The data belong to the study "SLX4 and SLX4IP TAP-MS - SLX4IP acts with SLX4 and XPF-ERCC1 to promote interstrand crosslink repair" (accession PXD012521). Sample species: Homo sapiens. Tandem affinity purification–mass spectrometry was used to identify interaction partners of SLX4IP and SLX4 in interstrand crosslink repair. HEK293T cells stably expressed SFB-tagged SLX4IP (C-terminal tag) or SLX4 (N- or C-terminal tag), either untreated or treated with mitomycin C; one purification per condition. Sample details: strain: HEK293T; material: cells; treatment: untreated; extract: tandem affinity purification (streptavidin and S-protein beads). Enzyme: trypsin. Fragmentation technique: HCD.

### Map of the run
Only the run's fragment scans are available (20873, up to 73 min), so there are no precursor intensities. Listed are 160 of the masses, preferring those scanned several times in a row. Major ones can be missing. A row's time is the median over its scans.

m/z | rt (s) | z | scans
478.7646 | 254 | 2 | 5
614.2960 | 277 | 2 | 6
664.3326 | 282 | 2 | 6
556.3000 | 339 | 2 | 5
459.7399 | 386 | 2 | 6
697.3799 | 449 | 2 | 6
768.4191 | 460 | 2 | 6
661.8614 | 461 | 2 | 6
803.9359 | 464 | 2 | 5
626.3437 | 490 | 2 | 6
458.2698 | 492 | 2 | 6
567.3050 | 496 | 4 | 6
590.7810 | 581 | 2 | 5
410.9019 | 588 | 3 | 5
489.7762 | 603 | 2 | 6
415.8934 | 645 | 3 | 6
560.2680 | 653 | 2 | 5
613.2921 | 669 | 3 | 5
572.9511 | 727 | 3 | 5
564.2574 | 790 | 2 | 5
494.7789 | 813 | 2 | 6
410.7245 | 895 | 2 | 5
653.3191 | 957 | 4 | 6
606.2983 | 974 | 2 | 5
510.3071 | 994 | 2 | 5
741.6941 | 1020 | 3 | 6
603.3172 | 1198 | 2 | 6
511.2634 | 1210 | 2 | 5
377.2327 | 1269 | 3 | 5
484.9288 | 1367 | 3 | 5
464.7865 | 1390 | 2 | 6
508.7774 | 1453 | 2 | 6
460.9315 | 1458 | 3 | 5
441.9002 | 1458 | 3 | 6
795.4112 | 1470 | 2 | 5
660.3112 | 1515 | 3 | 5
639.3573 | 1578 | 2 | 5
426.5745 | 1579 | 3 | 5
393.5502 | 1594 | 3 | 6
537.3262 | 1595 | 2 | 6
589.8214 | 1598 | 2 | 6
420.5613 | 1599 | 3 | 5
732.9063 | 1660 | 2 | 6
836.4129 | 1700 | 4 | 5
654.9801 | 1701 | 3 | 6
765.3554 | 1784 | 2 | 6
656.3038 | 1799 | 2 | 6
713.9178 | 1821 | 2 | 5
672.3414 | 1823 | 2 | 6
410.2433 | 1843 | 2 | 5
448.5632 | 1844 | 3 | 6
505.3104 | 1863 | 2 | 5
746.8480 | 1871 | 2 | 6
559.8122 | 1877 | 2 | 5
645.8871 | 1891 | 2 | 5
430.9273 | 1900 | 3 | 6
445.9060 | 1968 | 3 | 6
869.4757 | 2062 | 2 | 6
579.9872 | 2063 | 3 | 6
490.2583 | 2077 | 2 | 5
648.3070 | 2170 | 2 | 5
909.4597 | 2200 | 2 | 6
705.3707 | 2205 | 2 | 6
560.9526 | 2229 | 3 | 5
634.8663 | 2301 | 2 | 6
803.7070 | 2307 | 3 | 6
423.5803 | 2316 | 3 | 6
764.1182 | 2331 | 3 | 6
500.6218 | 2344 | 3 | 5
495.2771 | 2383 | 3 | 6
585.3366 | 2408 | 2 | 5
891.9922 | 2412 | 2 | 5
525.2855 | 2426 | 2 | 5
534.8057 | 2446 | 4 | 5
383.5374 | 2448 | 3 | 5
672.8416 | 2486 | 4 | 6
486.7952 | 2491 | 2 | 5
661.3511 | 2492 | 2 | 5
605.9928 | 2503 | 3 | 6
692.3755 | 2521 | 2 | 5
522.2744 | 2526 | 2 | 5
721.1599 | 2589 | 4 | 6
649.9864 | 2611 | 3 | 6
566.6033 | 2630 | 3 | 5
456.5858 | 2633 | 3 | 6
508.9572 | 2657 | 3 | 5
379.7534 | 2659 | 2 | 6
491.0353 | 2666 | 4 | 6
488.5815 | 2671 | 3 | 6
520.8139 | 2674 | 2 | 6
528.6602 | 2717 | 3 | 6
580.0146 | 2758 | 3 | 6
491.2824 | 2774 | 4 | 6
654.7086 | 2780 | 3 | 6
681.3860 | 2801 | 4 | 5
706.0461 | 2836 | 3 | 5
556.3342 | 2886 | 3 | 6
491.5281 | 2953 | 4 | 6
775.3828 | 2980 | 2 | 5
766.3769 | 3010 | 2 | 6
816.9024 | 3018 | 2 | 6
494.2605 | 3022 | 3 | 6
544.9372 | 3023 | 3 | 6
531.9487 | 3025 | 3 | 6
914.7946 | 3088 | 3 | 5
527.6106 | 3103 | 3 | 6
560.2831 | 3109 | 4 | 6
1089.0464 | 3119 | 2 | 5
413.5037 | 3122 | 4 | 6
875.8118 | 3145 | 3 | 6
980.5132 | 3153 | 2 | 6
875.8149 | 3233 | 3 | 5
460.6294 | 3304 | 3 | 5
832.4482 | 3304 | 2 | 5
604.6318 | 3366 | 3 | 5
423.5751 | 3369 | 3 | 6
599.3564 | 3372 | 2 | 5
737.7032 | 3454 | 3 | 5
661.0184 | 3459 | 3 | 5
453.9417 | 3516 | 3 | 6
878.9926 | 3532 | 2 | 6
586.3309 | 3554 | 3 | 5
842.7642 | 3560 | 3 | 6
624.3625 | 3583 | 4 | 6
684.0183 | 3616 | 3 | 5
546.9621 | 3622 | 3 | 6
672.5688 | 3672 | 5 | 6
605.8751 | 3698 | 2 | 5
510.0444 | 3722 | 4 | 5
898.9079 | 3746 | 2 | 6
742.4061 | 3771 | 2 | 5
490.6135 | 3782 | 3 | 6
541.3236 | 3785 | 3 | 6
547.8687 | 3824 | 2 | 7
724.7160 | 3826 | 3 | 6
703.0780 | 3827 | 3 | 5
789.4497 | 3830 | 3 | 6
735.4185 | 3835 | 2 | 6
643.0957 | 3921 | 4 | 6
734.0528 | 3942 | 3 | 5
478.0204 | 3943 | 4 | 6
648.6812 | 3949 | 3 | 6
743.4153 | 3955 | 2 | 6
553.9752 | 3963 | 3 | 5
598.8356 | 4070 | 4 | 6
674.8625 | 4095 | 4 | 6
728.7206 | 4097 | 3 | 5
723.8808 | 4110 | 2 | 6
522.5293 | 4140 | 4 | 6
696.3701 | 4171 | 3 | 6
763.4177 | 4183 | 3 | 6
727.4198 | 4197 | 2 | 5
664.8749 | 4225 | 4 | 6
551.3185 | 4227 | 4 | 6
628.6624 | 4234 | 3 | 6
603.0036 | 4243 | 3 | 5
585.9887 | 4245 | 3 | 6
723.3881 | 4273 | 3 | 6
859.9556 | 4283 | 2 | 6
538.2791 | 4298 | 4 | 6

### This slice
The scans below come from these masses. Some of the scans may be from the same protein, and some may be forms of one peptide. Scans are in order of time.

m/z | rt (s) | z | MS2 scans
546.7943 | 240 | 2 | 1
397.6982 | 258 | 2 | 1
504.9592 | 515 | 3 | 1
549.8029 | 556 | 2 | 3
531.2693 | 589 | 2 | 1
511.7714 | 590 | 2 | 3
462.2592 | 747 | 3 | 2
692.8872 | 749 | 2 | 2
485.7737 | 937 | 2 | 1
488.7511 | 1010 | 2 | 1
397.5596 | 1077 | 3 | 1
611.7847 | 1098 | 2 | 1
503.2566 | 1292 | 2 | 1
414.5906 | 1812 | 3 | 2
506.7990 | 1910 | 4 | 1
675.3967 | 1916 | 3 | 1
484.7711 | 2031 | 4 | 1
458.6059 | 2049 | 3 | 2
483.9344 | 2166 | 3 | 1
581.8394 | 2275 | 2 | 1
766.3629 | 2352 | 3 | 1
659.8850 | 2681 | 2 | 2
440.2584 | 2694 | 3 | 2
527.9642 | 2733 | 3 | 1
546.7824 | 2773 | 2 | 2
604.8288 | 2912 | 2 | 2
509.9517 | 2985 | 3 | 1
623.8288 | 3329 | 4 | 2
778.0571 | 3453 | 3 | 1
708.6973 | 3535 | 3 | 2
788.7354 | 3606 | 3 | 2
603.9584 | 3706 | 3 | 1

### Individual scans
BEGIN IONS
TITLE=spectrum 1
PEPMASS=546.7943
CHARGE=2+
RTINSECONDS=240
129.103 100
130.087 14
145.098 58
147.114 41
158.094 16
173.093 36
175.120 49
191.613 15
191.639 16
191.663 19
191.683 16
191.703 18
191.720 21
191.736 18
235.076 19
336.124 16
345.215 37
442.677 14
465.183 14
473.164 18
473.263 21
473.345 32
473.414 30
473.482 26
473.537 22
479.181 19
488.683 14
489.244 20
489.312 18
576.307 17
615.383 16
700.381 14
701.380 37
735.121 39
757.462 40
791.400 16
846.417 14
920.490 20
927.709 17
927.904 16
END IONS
Best candidate: TAM(diox)AAAKAPTK - 0.90
Source protein: Large ribosomal subunit protein eL24 (RPL24, P83731)
Annotation: y1-H2O (129.103) | a2 (145.098) | y1 (147.114) | y8 (757.462) | y3 (345.215) | b2 (173.093) | y9 (920.490) | b3 (336.124) | y6 (615.383) | y1-NH3 (130.087)

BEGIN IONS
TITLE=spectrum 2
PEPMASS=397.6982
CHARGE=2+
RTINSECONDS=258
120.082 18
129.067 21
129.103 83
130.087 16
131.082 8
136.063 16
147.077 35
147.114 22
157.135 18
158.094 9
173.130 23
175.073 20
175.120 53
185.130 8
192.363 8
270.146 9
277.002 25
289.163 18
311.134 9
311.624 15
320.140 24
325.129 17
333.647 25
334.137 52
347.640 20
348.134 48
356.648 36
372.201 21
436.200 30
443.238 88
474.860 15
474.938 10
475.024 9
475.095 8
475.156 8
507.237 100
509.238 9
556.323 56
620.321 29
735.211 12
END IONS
Best candidate: SSLAM(ox)NR - 0.99
Source protein: Structural maintenance of chromosomes protein 4 (SMC4, Q9NTJ3)
Annotation: y4 (507.237) | y4-CH4SO (443.238) | y5-CH4SO (556.323) | y1 (175.120) | a2 (147.077) | y3 (436.200) | y5 (620.321) | y3-CH4SO (372.201) | b2 (175.073) | y2 (289.163) | b3-H2O (270.146) | y1-NH3 (158.094)

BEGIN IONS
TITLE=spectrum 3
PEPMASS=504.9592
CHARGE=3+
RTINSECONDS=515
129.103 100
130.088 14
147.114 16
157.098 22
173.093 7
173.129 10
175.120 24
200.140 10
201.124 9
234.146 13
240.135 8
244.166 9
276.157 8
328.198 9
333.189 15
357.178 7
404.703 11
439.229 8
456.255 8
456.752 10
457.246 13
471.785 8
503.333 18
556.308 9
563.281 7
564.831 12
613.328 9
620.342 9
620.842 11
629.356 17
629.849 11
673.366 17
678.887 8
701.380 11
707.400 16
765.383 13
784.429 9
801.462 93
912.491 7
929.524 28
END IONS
Best candidate: VGVEAKQP(ox)NSAIRK - 0.35
Source protein: Small ribosomal subunit protein uS12 (RPS23, P62266), if the peptide is right
Annotation: a2 (129.103) | y7 (801.462) | y8 (929.524) | b2 (157.098) | y11++ (629.356) | y13++ (707.400) | y1 (147.114) | y1-NH3 (130.088) | int(EAKQ) (457.246) | y10++ (564.831) | y11-NH3++ (620.842) | y3-NH3++ (200.140) | y8-NH3++ (456.752) | y7-NH3 (784.429) | int(AKQ) (328.198) | y11-H2O++ (620.342) | y8-H2O++ (456.255) | y12++ (678.887) | y8-NH3 (912.491) | int(GVEA) (357.178)

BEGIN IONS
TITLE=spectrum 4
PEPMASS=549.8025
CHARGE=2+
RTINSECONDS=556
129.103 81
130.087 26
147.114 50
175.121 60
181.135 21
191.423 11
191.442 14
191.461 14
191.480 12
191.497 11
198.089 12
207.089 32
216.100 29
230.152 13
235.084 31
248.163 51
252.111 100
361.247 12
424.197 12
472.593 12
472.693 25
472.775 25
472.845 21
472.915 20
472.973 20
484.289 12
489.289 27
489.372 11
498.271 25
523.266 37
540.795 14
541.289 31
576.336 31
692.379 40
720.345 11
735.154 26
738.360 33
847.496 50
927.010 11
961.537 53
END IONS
Best candidate: HNTAVSQLTK - 0.99
Source protein: Structural maintenance of chromosomes protein 4 (SMC4, Q9NTJ3)
Annotation: b2 (252.111) | y1-H2O (129.103) | y9 (961.537) | y2 (248.163) | y8 (847.496) | y1 (147.114) | b5 (523.266) | b7 (738.360) | b2-NH3 (235.084) | y5 (576.336) | precursor-NH3++ (541.289) | int(NT) (216.100) | y1-NH3 (130.087) | precursor-H2O++ (540.795) | y2-H2O (230.152) | y3 (361.247) | int(NT-H2O) (198.089) | b4 (424.197) | b7-H2O (720.345)

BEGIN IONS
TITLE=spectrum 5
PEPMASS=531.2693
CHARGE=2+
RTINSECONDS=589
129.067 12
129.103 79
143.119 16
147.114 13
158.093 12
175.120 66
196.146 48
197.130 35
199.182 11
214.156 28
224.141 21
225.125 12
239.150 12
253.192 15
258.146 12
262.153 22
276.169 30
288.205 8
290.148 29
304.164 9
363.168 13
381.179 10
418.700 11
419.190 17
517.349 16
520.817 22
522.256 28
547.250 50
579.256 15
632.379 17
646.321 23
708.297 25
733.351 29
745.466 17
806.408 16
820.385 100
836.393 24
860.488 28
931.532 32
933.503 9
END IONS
Best candidate: QLSSVQEDR - 0.99
Source protein: Condensin-2 complex subunit H2 (NCAPH2, Q6IBW4)
Annotation: y7 (820.385) | y1 (175.120) | y4 (547.250) | y6 (733.351) | y2 (290.148) | a2 (214.156) | precursor-H2O++ (522.256) | y5 (646.321) | b2-H2O (224.141) | y3 (419.190) | b2-NH3 (225.125) | y1-NH3 (158.093)
Looks chimeric with: KADIDLTKR [z=2] - y4 (517.349) | y5 (632.379) | y6 (745.466) | y7 (860.488) | y8 (931.532)

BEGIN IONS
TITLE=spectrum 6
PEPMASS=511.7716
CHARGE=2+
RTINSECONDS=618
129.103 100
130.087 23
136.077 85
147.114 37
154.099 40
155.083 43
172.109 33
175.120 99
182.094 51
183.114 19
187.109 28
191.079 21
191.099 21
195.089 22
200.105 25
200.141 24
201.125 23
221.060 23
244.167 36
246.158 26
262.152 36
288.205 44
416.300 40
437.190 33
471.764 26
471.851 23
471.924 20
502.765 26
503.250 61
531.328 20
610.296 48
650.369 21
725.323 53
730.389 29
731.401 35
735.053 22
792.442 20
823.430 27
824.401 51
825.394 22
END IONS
Best candidate: QAYEDLRK - 0.98
Source protein: Structural maintenance of chromosomes protein 4 (SMC4, Q9NTJ3)
Annotation: y1-H2O (129.103) | Imm-Y (136.077) | b2-H2O (182.094) | y3 (416.300) | y1 (147.114) | a2 (172.109) | y6 (823.430) | precursor-H2O++ (502.765) | b2 (200.105) | y1-NH3 (130.087) | y4 (531.328)

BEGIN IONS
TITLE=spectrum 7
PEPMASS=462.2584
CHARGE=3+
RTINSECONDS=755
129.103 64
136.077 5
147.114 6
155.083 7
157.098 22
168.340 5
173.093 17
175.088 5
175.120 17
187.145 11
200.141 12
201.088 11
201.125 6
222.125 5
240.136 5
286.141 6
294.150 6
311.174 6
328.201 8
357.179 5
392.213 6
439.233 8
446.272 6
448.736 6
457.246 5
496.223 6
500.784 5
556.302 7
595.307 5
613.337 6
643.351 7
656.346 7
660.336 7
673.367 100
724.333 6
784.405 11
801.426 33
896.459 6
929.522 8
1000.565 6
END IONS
Best candidate: VGVEAKQP(ox)NSAIR - 0.70
Source protein: Small ribosomal subunit protein uS12 (RPS23, P62266), if the peptide is right
Annotation: y6 (673.367) | a2 (129.103) | y7 (801.426) | b2 (157.098) | int(EA-CO) (173.093) | y1 (175.120) | int(AK) (200.141) | y7-NH3 (784.405) | int(EA) (201.088) | y8 (929.522) | int(AKQ) (328.201) | y12++ (643.351) | y10-H2O++ (556.302) | y6-NH3 (656.346) | y7-H2O++ (392.213) | y4 (446.272) | y9 (1000.565) | int(GVE) (286.141) | y9++ (500.784) | int(GVEA) (357.179) | int(EAKQ) (457.246)

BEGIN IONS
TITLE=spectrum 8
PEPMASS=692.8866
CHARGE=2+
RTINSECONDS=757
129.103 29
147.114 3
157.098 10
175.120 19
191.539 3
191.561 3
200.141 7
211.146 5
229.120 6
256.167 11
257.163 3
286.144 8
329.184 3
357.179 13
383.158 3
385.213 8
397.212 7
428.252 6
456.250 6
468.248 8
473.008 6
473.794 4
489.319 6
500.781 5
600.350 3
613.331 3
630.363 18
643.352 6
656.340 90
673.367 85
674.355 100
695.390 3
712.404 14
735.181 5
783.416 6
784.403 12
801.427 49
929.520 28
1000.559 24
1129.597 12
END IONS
Best candidate: VGVEAKQP(ox)NSAIR - 0.70
Source protein: Small ribosomal subunit protein uS12 (RPS23, P62266), if the peptide is right
Annotation: y6-NH3 (656.340) | y6 (673.367) | y7 (801.427) | a2 (129.103) | y8 (929.520) | y9 (1000.559) | y1 (175.120) | b7 (712.404) | int(GVEA) (357.179) | y10 (1129.597) | y7-NH3 (784.403) | b3 (256.167) | b2 (157.098) | int(GVE) (286.144) | b4 (385.213) | int(AK) (200.141) | b5 (456.250) | y7-H2O (783.416) | int(VE) (229.120) | a5 (428.252) | y12++ (643.352) | y9++ (500.781) | int(KQ) (257.163) | int(EAK) (329.184)

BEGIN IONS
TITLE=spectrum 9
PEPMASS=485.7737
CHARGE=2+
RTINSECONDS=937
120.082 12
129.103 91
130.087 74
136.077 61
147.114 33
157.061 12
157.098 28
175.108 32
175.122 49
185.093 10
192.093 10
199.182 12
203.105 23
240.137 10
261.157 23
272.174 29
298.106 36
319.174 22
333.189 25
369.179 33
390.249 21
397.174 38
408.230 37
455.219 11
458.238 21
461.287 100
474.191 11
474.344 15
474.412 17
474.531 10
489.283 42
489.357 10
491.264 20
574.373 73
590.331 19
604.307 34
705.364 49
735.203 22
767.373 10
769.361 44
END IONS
Best candidate: (pyro)-QGEVLASRK - 0.99
Source protein: Condensin-2 complex subunit H2 (NCAPH2, Q6IBW4)
Annotation: y4 (461.287) | y1-H2O (129.103) | y1-NH3 (130.087) | y5 (574.373) | b4 (397.174) | b3 (298.106) | a4 (369.179) | y1 (147.114) | y3 (390.249)

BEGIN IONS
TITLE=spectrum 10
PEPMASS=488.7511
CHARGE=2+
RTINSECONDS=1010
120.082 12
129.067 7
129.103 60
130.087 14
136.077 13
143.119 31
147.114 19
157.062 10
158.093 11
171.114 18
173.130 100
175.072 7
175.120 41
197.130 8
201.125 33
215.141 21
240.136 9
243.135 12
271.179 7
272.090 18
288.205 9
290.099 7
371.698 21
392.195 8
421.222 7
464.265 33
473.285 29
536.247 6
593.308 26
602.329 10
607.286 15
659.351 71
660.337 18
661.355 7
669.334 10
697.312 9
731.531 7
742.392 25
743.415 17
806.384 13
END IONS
Best candidate: GLM(ox)GEANIR - 0.99
Source protein: General transcription factor 3C polypeptide 3 (GTF3C3, Q9Y5Q9)
Annotation: y6 (659.351) | y1 (175.120) | a2 (143.119) | y4 (473.285) | y7-CH4SO (742.392) | b2 (171.114) | y7 (806.384) | y1-NH3 (158.093) | y5 (602.329) | y2 (288.205) | y2-NH3 (271.179)

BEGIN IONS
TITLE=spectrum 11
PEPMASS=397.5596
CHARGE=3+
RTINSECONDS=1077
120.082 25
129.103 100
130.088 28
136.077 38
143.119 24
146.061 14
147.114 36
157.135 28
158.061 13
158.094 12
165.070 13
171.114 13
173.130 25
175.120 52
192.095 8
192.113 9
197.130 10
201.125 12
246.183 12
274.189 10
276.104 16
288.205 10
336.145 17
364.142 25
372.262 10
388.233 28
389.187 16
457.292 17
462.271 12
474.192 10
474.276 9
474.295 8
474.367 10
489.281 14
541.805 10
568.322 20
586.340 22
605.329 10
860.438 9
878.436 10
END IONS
Best candidate: ALKYEPTNVR - 0.99
Source protein: General transcription factor 3C polypeptide 3 (GTF3C3, Q9Y5Q9)
Annotation: y1 (175.120) | Imm-Y (136.077) | a2 (157.135) | y3 (388.233) | y5 (586.340) | y5-H2O (568.322) | y4 (489.281) | y1-NH3 (158.094) | b5 (605.329) | y2 (274.189) | y7 (878.436) | y7-H2O (860.438)

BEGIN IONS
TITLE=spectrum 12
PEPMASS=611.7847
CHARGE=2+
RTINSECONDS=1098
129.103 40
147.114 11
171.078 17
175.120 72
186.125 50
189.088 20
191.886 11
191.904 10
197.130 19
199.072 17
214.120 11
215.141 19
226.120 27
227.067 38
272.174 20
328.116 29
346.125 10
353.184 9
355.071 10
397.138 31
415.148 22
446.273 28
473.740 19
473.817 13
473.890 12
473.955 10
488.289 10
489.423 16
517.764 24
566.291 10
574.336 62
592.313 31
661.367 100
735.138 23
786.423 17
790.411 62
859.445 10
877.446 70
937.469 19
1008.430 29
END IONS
Best candidate: (ac)-SDTSESGAGLTR - 0.99
Source protein: Melanoma-associated antigen D2 (MAGED2, Q9UNF1)
Annotation: y7 (661.367) | y1 (175.120) | y9 (877.446) | y6 (574.336) | y8 (790.411) | b2-H2O (227.067) | b3-H2O (328.116) | y4 (446.273) | b4-H2O (415.148) | int(TS) (189.088) | int(LT) (215.141) | int(LT-H2O) (197.130) | int(TS-H2O) (171.078) | b3 (346.125)

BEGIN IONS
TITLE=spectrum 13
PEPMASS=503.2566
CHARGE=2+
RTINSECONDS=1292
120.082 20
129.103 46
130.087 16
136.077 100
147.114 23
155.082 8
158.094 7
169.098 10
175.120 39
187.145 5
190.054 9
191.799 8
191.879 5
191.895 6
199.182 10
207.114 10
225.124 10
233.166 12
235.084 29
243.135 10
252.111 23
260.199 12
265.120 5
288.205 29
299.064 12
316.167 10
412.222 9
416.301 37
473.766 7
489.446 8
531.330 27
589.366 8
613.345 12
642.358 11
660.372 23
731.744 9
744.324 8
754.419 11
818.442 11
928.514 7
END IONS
Against scan 6, this peptide measures about 17.03 Da lighter. Shared peaks include that scan's y1, y3 and y4.
Best candidate: (pyro)-QAYEDLRK - 0.99
Source protein: Structural maintenance of chromosomes protein 4 (SMC4, Q9NTJ3)
Annotation: Imm-Y (136.077) | y1-H2O (129.103) | y3 (416.301) | y4 (531.330) | y1 (147.114) | y5 (660.372) | y1-NH3 (130.087) | y5-H2O (642.358) | y6++ (412.222) | a2 (155.082)

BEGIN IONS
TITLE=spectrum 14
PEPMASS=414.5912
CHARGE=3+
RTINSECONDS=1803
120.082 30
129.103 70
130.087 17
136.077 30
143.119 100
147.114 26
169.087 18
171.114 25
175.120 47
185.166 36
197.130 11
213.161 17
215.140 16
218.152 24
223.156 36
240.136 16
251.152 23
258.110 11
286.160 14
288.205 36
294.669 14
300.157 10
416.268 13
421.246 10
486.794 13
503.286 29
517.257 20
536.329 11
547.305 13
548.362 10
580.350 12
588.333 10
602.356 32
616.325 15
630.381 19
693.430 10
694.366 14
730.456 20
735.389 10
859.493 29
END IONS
Best candidate: GIVLEKVGVEAK - 0.99
Source protein: Small ribosomal subunit protein uS12 (RPS23, P62266)
Annotation: a2 (143.119) | y1-H2O (129.103) | y6 (602.356) | y5 (503.286) | y8 (859.493) | y1 (147.114) | b2 (171.114) | y2 (218.152) | y7 (730.456) | y1-NH3 (130.087) | y9++ (486.794) | y10++ (536.329) | y8-H2O++ (421.246) | int(VEA) (300.157)

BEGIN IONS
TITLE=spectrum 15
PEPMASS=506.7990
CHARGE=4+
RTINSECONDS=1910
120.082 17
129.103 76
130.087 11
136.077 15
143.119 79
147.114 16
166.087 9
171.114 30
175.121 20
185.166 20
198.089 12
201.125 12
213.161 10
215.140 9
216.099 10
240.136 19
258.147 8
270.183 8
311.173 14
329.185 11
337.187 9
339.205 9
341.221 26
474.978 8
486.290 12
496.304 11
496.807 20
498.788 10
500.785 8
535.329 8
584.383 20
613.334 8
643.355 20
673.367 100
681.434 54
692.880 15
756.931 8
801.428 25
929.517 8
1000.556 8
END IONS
Relative to scan 14, this peptide measures about 782.42 Da heavier. Recurring here: that scan's b2. Moved by the same mass: that scan's y1 to 929.517 (y8 here), y2 to 1000.556 (y9 here).
Best candidate: GIVLEKVGVEAKQP(ox)NSAIR - 0.70
Source protein: Small ribosomal subunit protein uS12 (RPS23, P62266), if the peptide is right
Annotation: y6 (673.367) | a2 (143.119) | b2 (171.114) | y7 (801.428) | y12++ (643.355) | int(IV-CO) (185.166) | y1 (175.121) | int(EK-H2O) (240.136) | y13++ (692.880) | int(EAK-H2O) (311.173) | int(EAK) (329.185) | int(IV) (213.161) | y6++ (337.187) | y14++ (756.931) | y9 (1000.556) | int(EK) (258.147) | b3 (270.183) | y9++ (500.785) | y8 (929.517)

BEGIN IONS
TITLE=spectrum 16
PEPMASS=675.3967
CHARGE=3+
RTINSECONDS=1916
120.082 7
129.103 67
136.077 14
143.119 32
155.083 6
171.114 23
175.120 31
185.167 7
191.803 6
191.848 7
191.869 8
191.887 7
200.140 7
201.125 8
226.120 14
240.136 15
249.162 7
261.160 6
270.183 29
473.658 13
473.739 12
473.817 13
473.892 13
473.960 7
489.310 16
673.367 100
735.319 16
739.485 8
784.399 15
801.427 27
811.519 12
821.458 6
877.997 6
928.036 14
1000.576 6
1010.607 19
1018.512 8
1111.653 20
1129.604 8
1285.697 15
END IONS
Best candidate: GIVLEKVGVEAKQP(ox)NSAIR - 0.35
Source protein: Small ribosomal subunit protein uS12 (RPS23, P62266), if the peptide is right
Annotation: y6 (673.367) | a2 (143.119) | y1 (175.120) | b3 (270.183) | y7 (801.427) | b2 (171.114) | y7-NH3 (784.399) | y12 (1285.697) | y10 (1129.604) | int(AK) (200.140) | y15++ (821.458) | y16++ (877.997)

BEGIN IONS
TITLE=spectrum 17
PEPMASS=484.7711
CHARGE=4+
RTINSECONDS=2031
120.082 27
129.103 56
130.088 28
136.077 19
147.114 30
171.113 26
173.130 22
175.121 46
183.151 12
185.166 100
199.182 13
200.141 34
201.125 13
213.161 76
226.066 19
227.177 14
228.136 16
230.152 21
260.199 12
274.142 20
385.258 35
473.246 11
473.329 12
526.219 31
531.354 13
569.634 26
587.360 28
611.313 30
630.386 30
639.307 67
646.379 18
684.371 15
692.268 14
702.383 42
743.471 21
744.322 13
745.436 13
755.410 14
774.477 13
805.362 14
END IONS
Best candidate: VIQENEHALQKDALSIK - 0.90
Source protein: Structural maintenance of chromosomes protein 4 (SMC4, Q9NTJ3)
Annotation: a2 (185.166) | b2 (213.161) | y1-H2O (129.103) | y1 (147.114) | y1-NH3 (130.088) | y6 (646.379) | y5 (531.354) | y7 (774.477) | y2 (260.199)

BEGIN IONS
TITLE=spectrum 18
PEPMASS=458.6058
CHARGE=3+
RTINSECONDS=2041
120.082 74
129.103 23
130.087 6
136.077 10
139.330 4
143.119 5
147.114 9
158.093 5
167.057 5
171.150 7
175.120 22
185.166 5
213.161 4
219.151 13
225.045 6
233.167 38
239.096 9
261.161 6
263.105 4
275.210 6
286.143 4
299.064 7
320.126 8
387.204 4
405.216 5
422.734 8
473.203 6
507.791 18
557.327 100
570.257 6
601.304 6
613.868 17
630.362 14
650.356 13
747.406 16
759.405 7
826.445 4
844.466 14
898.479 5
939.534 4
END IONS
Best candidate: FIVVREPSGTLR - 0.99
Source protein: Small ribosomal subunit protein mS22 (MRPS22, P82650)
Annotation: y10++ (557.327) | Imm-F (120.082) | a2 (233.167) | y1 (175.120) | y9++ (507.791) | y11++ (613.868) | y6 (630.362) | y7 (759.405) | b2 (261.161) | y8-NH3 (898.479) | int(IV-CO) (185.166) | y1-NH3 (158.093) | int(IV) (213.161)

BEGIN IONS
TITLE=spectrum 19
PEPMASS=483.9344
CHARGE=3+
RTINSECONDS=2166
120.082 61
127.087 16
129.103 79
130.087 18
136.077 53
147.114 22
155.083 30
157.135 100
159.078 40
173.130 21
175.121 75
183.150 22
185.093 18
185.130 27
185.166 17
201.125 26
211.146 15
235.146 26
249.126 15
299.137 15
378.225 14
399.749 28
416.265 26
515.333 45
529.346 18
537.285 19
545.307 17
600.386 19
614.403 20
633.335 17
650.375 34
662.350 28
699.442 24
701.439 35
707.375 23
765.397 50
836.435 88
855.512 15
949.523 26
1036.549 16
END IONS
Best candidate: AITGASLADIM(diox)AKR - 0.90
Source protein: Large ribosomal subunit protein eL24 (RPL24, P83731)
Annotation: a2 (157.135) | y7 (836.435) | y1 (175.121) | y6 (765.397) | y5 (650.375) | b2 (185.130) | y8 (949.523) | y4 (537.285) | y12++ (633.335) | y9 (1036.549)

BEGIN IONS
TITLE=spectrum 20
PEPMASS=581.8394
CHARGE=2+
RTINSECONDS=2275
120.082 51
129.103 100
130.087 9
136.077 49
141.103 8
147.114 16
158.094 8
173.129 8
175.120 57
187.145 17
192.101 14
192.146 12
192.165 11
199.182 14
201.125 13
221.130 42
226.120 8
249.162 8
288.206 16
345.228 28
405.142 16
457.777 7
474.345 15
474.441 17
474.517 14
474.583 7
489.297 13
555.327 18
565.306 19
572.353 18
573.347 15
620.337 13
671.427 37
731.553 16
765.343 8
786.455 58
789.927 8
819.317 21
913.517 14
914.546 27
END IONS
Best candidate: TFKDVGNLLR - 0.99
Source protein: Structural maintenance of chromosomes protein 4 (SMC4, Q9NTJ3)
Annotation: y7 (786.455) | y1 (175.120) | Imm-F (120.082) | a2 (221.130) | y6 (671.427) | y8 (914.546) | y5-NH3 (555.327) | y5 (572.353) | y2 (288.206) | y1-NH3 (158.094) | y8++ (457.777)

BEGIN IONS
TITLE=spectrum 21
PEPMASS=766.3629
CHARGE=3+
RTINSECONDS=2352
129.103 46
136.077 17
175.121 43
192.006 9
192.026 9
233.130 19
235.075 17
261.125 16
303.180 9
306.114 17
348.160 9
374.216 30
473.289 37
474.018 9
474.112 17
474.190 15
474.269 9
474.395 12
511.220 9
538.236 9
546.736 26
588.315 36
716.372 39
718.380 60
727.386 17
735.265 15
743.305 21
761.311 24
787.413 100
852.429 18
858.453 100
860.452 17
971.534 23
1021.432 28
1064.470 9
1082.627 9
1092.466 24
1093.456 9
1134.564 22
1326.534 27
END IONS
Best candidate: ADRDESSPYAAM(diox)LAAQDVAQR - 0.90
Source protein: Small ribosomal subunit protein uS11 (RPS14, P62263)
Annotation: y8 (858.453) | y7 (787.413) | y1 (175.121) | y6 (716.372) | y4 (473.289) | y5 (588.315) | y3 (374.216) | b9 (1021.432) | b12 (1326.534) | b10++ (546.736) | b10 (1092.466) | b7 (761.311) | y9 (971.534) | y10 (1134.564) | b7-H2O (743.305) | int(PY-CO) (233.130) | int(AAM(diox)) (306.114) | int(AM(diox)) (235.075) | Imm-Y (136.077) | int(PY) (261.125) | a10 (1064.470) | int(SPY) (348.160) | b9++ (511.220) | y2 (303.180)

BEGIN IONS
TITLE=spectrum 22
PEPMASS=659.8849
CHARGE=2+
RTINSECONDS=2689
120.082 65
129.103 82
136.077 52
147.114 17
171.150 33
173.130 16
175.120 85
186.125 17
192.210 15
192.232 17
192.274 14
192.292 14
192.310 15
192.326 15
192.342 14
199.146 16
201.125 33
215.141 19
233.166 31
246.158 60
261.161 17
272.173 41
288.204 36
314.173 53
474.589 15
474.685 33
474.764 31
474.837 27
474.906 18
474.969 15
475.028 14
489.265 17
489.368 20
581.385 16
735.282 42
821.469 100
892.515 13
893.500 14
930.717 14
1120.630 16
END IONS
Best candidate: VVDLAPLHLDAR - 0.99
Source protein: General transcription factor 3C polypeptide 3 (GTF3C3, Q9Y5Q9)
Annotation: y7 (821.469) | y1 (175.120) | y2 (246.158) | b3 (314.173) | a2 (171.150) | b2 (199.146) | y8 (892.515)

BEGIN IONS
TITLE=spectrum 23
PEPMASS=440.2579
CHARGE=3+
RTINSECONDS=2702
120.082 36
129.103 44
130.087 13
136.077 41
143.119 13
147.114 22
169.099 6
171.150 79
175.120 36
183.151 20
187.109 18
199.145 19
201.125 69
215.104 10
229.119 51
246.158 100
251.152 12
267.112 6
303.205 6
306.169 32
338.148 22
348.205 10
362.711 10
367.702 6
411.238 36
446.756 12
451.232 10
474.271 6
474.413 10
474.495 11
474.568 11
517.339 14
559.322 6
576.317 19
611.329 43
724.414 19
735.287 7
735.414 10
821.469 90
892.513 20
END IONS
Same neutral mass as scan 22, in a different charge state and at about the same time. Shared peaks include that scan's b2, y1, y2, y7 and y8.
Best candidate: VVDLAPLHLDAR - 0.99
Source protein: General transcription factor 3C polypeptide 3 (GTF3C3, Q9Y5Q9)
Annotation: y2 (246.158) | y7 (821.469) | a2 (171.150) | int(DL-CO) (201.125) | int(DL) (229.119) | y5 (611.329) | y7++ (411.238) | y1 (175.120) | y5++ (306.169) | y8 (892.513) | b2 (199.145) | y6 (724.414) | int(PLHLD) (576.317) | int(VD-CO) (187.109) | int(LH) (251.152) | y8++ (446.756) | int(PLH) (348.205) | int(VD) (215.104) | y6++ (362.711) | y4 (474.271) | int(AP) (169.099)
Looks chimeric with: EHALLAYTLGVK [z=3] - y1 (147.114) | b2 (267.112) | y3 (303.205) | b3 (338.148) | b4 (451.232) | y5 (517.339)

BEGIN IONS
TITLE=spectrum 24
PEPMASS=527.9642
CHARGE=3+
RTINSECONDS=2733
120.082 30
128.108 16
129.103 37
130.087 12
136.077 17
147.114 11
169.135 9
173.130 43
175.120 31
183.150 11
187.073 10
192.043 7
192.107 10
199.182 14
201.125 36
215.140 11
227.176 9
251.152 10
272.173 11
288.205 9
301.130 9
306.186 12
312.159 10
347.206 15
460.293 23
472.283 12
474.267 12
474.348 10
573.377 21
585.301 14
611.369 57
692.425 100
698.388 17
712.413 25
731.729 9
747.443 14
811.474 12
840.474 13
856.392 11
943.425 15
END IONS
Best candidate: ADLESLLQTPGGKPR - 0.90
Source protein: Condensin-2 complex subunit G2 (NCAPG2, Q86XI2)
Annotation: y6 (611.369) | y1 (175.120) | y7 (712.413) | y8 (840.474) | y6++ (306.186) | y2 (272.173) | b2 (187.073)

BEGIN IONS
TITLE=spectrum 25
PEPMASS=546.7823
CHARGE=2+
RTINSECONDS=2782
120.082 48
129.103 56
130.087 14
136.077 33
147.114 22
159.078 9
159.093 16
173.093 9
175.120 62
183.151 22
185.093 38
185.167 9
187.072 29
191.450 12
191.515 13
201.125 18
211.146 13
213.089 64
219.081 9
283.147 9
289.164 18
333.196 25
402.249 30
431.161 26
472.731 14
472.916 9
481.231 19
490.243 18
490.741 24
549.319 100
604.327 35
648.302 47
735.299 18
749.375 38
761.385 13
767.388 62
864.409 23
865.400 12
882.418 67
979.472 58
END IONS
Best candidate: IPDW(diox)FLNR - 0.90
Source protein: Small ribosomal subunit protein uS13 (RPS18, P62269)
Annotation: y4 (549.319) | y6 (882.418) | int(PD) (213.089) | y5 (767.388) | y1 (175.120) | y7 (979.472) | Imm-F (120.082) | int(PD-CO) (185.093) | y3 (402.249) | int(PDW(diox)) (431.161) | y6-H2O (864.409) | a2 (183.151) | y7-H2O++ (481.231) | y7++ (490.243) | y2 (289.164) | Imm-W (159.093) | b2 (211.146) | y6-NH3 (865.400)

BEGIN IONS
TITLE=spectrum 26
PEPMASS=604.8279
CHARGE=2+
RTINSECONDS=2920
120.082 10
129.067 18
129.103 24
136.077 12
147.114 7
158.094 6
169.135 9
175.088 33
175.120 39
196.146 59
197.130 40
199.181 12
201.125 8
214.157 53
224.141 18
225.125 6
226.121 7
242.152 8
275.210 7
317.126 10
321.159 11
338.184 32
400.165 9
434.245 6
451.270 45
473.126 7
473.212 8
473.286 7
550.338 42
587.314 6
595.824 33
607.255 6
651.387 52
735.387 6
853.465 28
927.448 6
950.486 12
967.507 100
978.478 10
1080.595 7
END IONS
Best candidate: QINW(ox)TVLYR - 0.75
Source protein: Large ribosomal subunit protein eL24 (RPL24, P83731), if the peptide is right
Annotation: y7 (967.507) | a2 (214.157) | y5 (651.387) | y3 (451.270) | y4 (550.338) | y1 (175.120) | precursor-H2O++ (595.824) | y2 (338.184) | y6 (853.465) | b2-H2O (224.141) | y7-NH3 (950.486) | Imm-Y (136.077) | y2-NH3 (321.159) | int(NW(ox)) (317.126) | int(TV) (201.125) | b2 (242.152) | y8 (1080.595) | b2-NH3 (225.125) | y1-NH3 (158.094) | y3-NH3 (434.245)

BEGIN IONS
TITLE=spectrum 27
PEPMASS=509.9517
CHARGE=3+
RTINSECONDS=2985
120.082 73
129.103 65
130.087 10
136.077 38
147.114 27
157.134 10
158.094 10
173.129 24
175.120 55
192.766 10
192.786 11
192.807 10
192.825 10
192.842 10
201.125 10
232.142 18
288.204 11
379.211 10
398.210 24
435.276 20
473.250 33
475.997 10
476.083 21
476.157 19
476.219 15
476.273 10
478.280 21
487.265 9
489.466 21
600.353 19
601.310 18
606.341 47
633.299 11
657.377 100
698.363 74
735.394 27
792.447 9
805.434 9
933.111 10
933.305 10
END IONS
Best candidate: (fo)-PSKGPLQSVQVFGR - 0.70; else PSK(fo)GPLQSVQVFGR - 0.10; else PS(fo)KGPLQSVQVFGR - 0.05
Source protein: Small ribosomal subunit protein uS9 (RPS16, P62249)
Annotation (first sequence): Imm-F (120.082) | y1 (175.120) | y5 (606.341) | b4 (398.210) | y4 (478.280) | y2 (232.142) | y3 (379.211) | y1-NH3 (158.094) | y7 (792.447) | b8-H2O (805.434)

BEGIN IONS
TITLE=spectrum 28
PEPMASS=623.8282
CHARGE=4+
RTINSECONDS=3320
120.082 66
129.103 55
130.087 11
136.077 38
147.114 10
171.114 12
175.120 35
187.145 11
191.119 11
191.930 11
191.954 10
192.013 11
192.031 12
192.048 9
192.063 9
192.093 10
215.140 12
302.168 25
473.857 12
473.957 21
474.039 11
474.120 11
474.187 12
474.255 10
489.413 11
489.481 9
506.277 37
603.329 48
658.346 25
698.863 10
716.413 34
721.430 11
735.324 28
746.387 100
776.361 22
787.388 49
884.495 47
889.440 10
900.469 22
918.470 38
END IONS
Best candidate: KVSDVEELTPPEHLSDLPPFSR - 0.90
Source protein: Condensin-2 complex subunit G2 (NCAPG2, Q86XI2)
Annotation: y13++ (746.387) | Imm-F (120.082) | b7 (787.388) | y5 (603.329) | y8 (918.470) | y4 (506.277) | y1 (175.120) | y6 (716.413) | b6 (658.346) | y5++ (302.168) | b8 (900.469) | int(LT) (215.140) | int(LT-CO) (187.145)

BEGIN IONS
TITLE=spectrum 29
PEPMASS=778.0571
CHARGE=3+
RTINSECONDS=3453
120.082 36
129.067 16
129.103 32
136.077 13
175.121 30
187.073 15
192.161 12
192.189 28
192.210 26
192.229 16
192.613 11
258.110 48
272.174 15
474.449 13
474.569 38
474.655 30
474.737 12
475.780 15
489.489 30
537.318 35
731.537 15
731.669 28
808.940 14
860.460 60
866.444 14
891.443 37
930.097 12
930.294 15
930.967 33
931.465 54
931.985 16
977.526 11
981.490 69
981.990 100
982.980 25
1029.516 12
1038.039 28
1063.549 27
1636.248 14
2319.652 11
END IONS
Best candidate: AGELTEDEVERVITIM(diox)QNPR - 0.40
Source protein: Small ribosomal subunit protein uS13 (RPS18, P62269), if the peptide is right
Annotation: y16++ isotope (981.990) | y16++ (981.490) | y15++ isotope (931.465) | b3 (258.110) | y7 (891.443) | y15++ (930.967) | y1 (175.121) | y17++ (1038.039) | b2 (129.067) | y2 (272.174) | y14++ (866.444) | y17-NH3++ (1029.516)

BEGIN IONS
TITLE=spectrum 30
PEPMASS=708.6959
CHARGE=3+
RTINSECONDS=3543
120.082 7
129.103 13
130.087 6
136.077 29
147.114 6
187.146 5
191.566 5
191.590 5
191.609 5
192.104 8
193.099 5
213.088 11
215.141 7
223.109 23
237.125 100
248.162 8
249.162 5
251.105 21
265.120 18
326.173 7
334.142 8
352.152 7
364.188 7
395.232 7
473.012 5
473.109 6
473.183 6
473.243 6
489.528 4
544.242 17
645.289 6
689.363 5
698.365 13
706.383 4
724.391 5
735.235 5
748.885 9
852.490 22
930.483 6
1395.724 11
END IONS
Best candidate: TYSYLTPDLW(diox)KETVFTK - 0.85
Source protein: Small ribosomal subunit protein uS5 (RPS2, P15880)
Annotation: a2 (237.125) | Imm-Y (136.077) | int(YS-CO) (223.109) | y7 (852.490) | int(YS) (251.105) | b2 (265.120) | int(PDLW(diox)) (544.242) | y11++ (698.365) | y1-H2O (129.103) | int(PD) (213.088) | y11 (1395.724) | y12++ (748.885) | y2 (248.162) | b3-H2O (334.142) | int(LT) (215.141) | b3 (352.152) | Imm-F (120.082) | y3 (395.232) | int(SYL) (364.188) | int(PDL) (326.173) | y1 (147.114) | y1-NH3 (130.087) | y15++ (930.483) | y11-H2O++ (689.363) | y6 (724.391) | int(LT-CO) (187.146) | y6-H2O (706.383)

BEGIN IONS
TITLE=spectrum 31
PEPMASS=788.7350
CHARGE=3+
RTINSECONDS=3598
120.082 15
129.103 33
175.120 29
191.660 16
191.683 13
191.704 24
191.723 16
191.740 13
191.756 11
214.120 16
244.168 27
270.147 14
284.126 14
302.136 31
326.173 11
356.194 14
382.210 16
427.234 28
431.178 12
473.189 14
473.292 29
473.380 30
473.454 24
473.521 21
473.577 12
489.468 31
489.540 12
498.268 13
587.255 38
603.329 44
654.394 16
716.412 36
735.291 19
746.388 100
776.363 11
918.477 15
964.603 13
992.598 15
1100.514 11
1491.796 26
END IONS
Against scan 28, the neutral mass is about 128.10 Da lighter. Shared peaks include that scan's y1, y5, y6, y8 and y13++.
Best candidate: VSDVEELTPPEHLSDLPPFSR - 0.90
Source protein: Condensin-2 complex subunit G2 (NCAPG2, Q86XI2)
Annotation: y13++ (746.388) | y5 (603.329) | y6 (716.412) | b3 (302.136) | y1 (175.120) | y8 (918.477) | Imm-F (120.082) | b3-H2O (284.126) | int(DVEE) (473.189) | int(SDVE) (431.178) | int(DLP) (326.173)

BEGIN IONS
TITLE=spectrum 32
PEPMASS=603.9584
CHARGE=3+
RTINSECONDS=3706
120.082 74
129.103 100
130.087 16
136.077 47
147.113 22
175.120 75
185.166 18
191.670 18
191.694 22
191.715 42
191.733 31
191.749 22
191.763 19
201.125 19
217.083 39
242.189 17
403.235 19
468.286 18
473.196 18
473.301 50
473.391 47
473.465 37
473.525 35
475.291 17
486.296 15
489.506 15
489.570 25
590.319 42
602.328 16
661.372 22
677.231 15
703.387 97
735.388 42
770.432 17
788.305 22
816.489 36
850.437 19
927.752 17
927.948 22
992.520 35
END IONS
Best candidate: TDSDEEVAM(ox)LLDTVQK - 0.90
Source protein: Condensin-2 complex subunit G2 (NCAPG2, Q86XI2)
Annotation: y1-H2O (129.103) | y5 (590.319) | b2 (217.083) | y7 (816.489) | y1 (147.113) | y4 (475.291) | y1-NH3 (130.087) | b6 (677.231)

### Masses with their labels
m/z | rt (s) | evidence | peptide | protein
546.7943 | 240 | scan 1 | TAM(diox)AAAKAPTK | RPL24
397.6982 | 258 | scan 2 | SSLAM(ox)NR | SMC4
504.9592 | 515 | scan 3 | VGVEAKQP(ox)NSAIRK (only a guess) | RPS23, if the peptide is right
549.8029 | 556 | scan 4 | HNTAVSQLTK | SMC4
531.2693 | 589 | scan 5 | QLSSVQEDR | NCAPH2
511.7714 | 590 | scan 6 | QAYEDLRK | SMC4
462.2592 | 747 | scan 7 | VGVEAKQP(ox)NSAIR (uncertain) | RPS23, if the peptide is right
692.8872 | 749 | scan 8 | VGVEAKQP(ox)NSAIR (uncertain) | RPS23, if the peptide is right
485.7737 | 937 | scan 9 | (pyro)-QGEVLASRK | NCAPH2
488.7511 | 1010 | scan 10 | GLM(ox)GEANIR | GTF3C3
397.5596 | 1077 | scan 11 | ALKYEPTNVR | GTF3C3
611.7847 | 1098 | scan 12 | (ac)-SDTSESGAGLTR | MAGED2
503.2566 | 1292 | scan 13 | (pyro)-QAYEDLRK | SMC4
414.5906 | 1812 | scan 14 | GIVLEKVGVEAK | RPS23
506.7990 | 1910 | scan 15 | GIVLEKVGVEAKQP(ox)NSAIR (uncertain) | RPS23, if the peptide is right
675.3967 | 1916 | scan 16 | GIVLEKVGVEAKQP(ox)NSAIR (only a guess) | RPS23, if the peptide is right
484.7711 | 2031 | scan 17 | VIQENEHALQKDALSIK | SMC4
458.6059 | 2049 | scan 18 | FIVVREPSGTLR | MRPS22
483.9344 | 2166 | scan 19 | AITGASLADIM(diox)AKR | RPL24
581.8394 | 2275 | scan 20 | TFKDVGNLLR | SMC4
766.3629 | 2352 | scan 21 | ADRDESSPYAAM(diox)LAAQDVAQR | RPS14
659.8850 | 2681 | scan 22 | VVDLAPLHLDAR | GTF3C3
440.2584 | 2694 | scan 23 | VVDLAPLHLDAR | GTF3C3
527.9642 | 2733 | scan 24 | ADLESLLQTPGGKPR | NCAPG2
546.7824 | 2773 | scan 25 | IPDW(diox)FLNR | RPS18
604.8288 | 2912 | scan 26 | QINW(ox)TVLYR (uncertain) | RPL24, if the peptide is right
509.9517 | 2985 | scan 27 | (fo)-PSKGPLQSVQVFGR (site uncertain) | RPS16
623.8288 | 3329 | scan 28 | KVSDVEELTPPEHLSDLPPFSR | NCAPG2
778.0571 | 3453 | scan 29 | AGELTEDEVERVITIM(diox)QNPR (only a guess) | RPS18, if the peptide is right
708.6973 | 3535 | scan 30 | TYSYLTPDLW(diox)KETVFTK | RPS2
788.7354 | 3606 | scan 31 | VSDVEELTPPEHLSDLPPFSR | NCAPG2
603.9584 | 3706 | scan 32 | TDSDEEVAM(ox)LLDTVQK | NCAPG2

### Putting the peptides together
- Scans 1 and 19: 2 peptides of Large ribosomal subunit protein eL24 (RPL24, P83731). These scans cover residues 81-94 and 125-135 of its 157 residues. Scan 26 may belong here too.
- Scans 2, 4, 6, 13, 17 and 20: 5 peptides of Structural maintenance of chromosomes protein 4 (SMC4, Q9NTJ3). These scans cover residues 205-214, 513-522, 588-594, 999-1015 and 1122-1129 of its 1288 residues.
- Scans 5 and 9: 2 peptides of Condensin-2 complex subunit H2 (NCAPH2, Q6IBW4). These scans cover residues 93-101 and 169-177 of its 605 residues.
- Scans 10, 11, 22 and 23: 3 peptides of General transcription factor 3C polypeptide 3 (GTF3C3, Q9Y5Q9). These scans cover residues 151-159, 243-252 and 482-493 of its 886 residues.
- Scans 24, 28, 31 and 32: 4 peptides of Condensin-2 complex subunit G2 (NCAPG2, Q86XI2). These scans cover residues 797-811, 941-956 and 1025-1046 of its 1143 residues.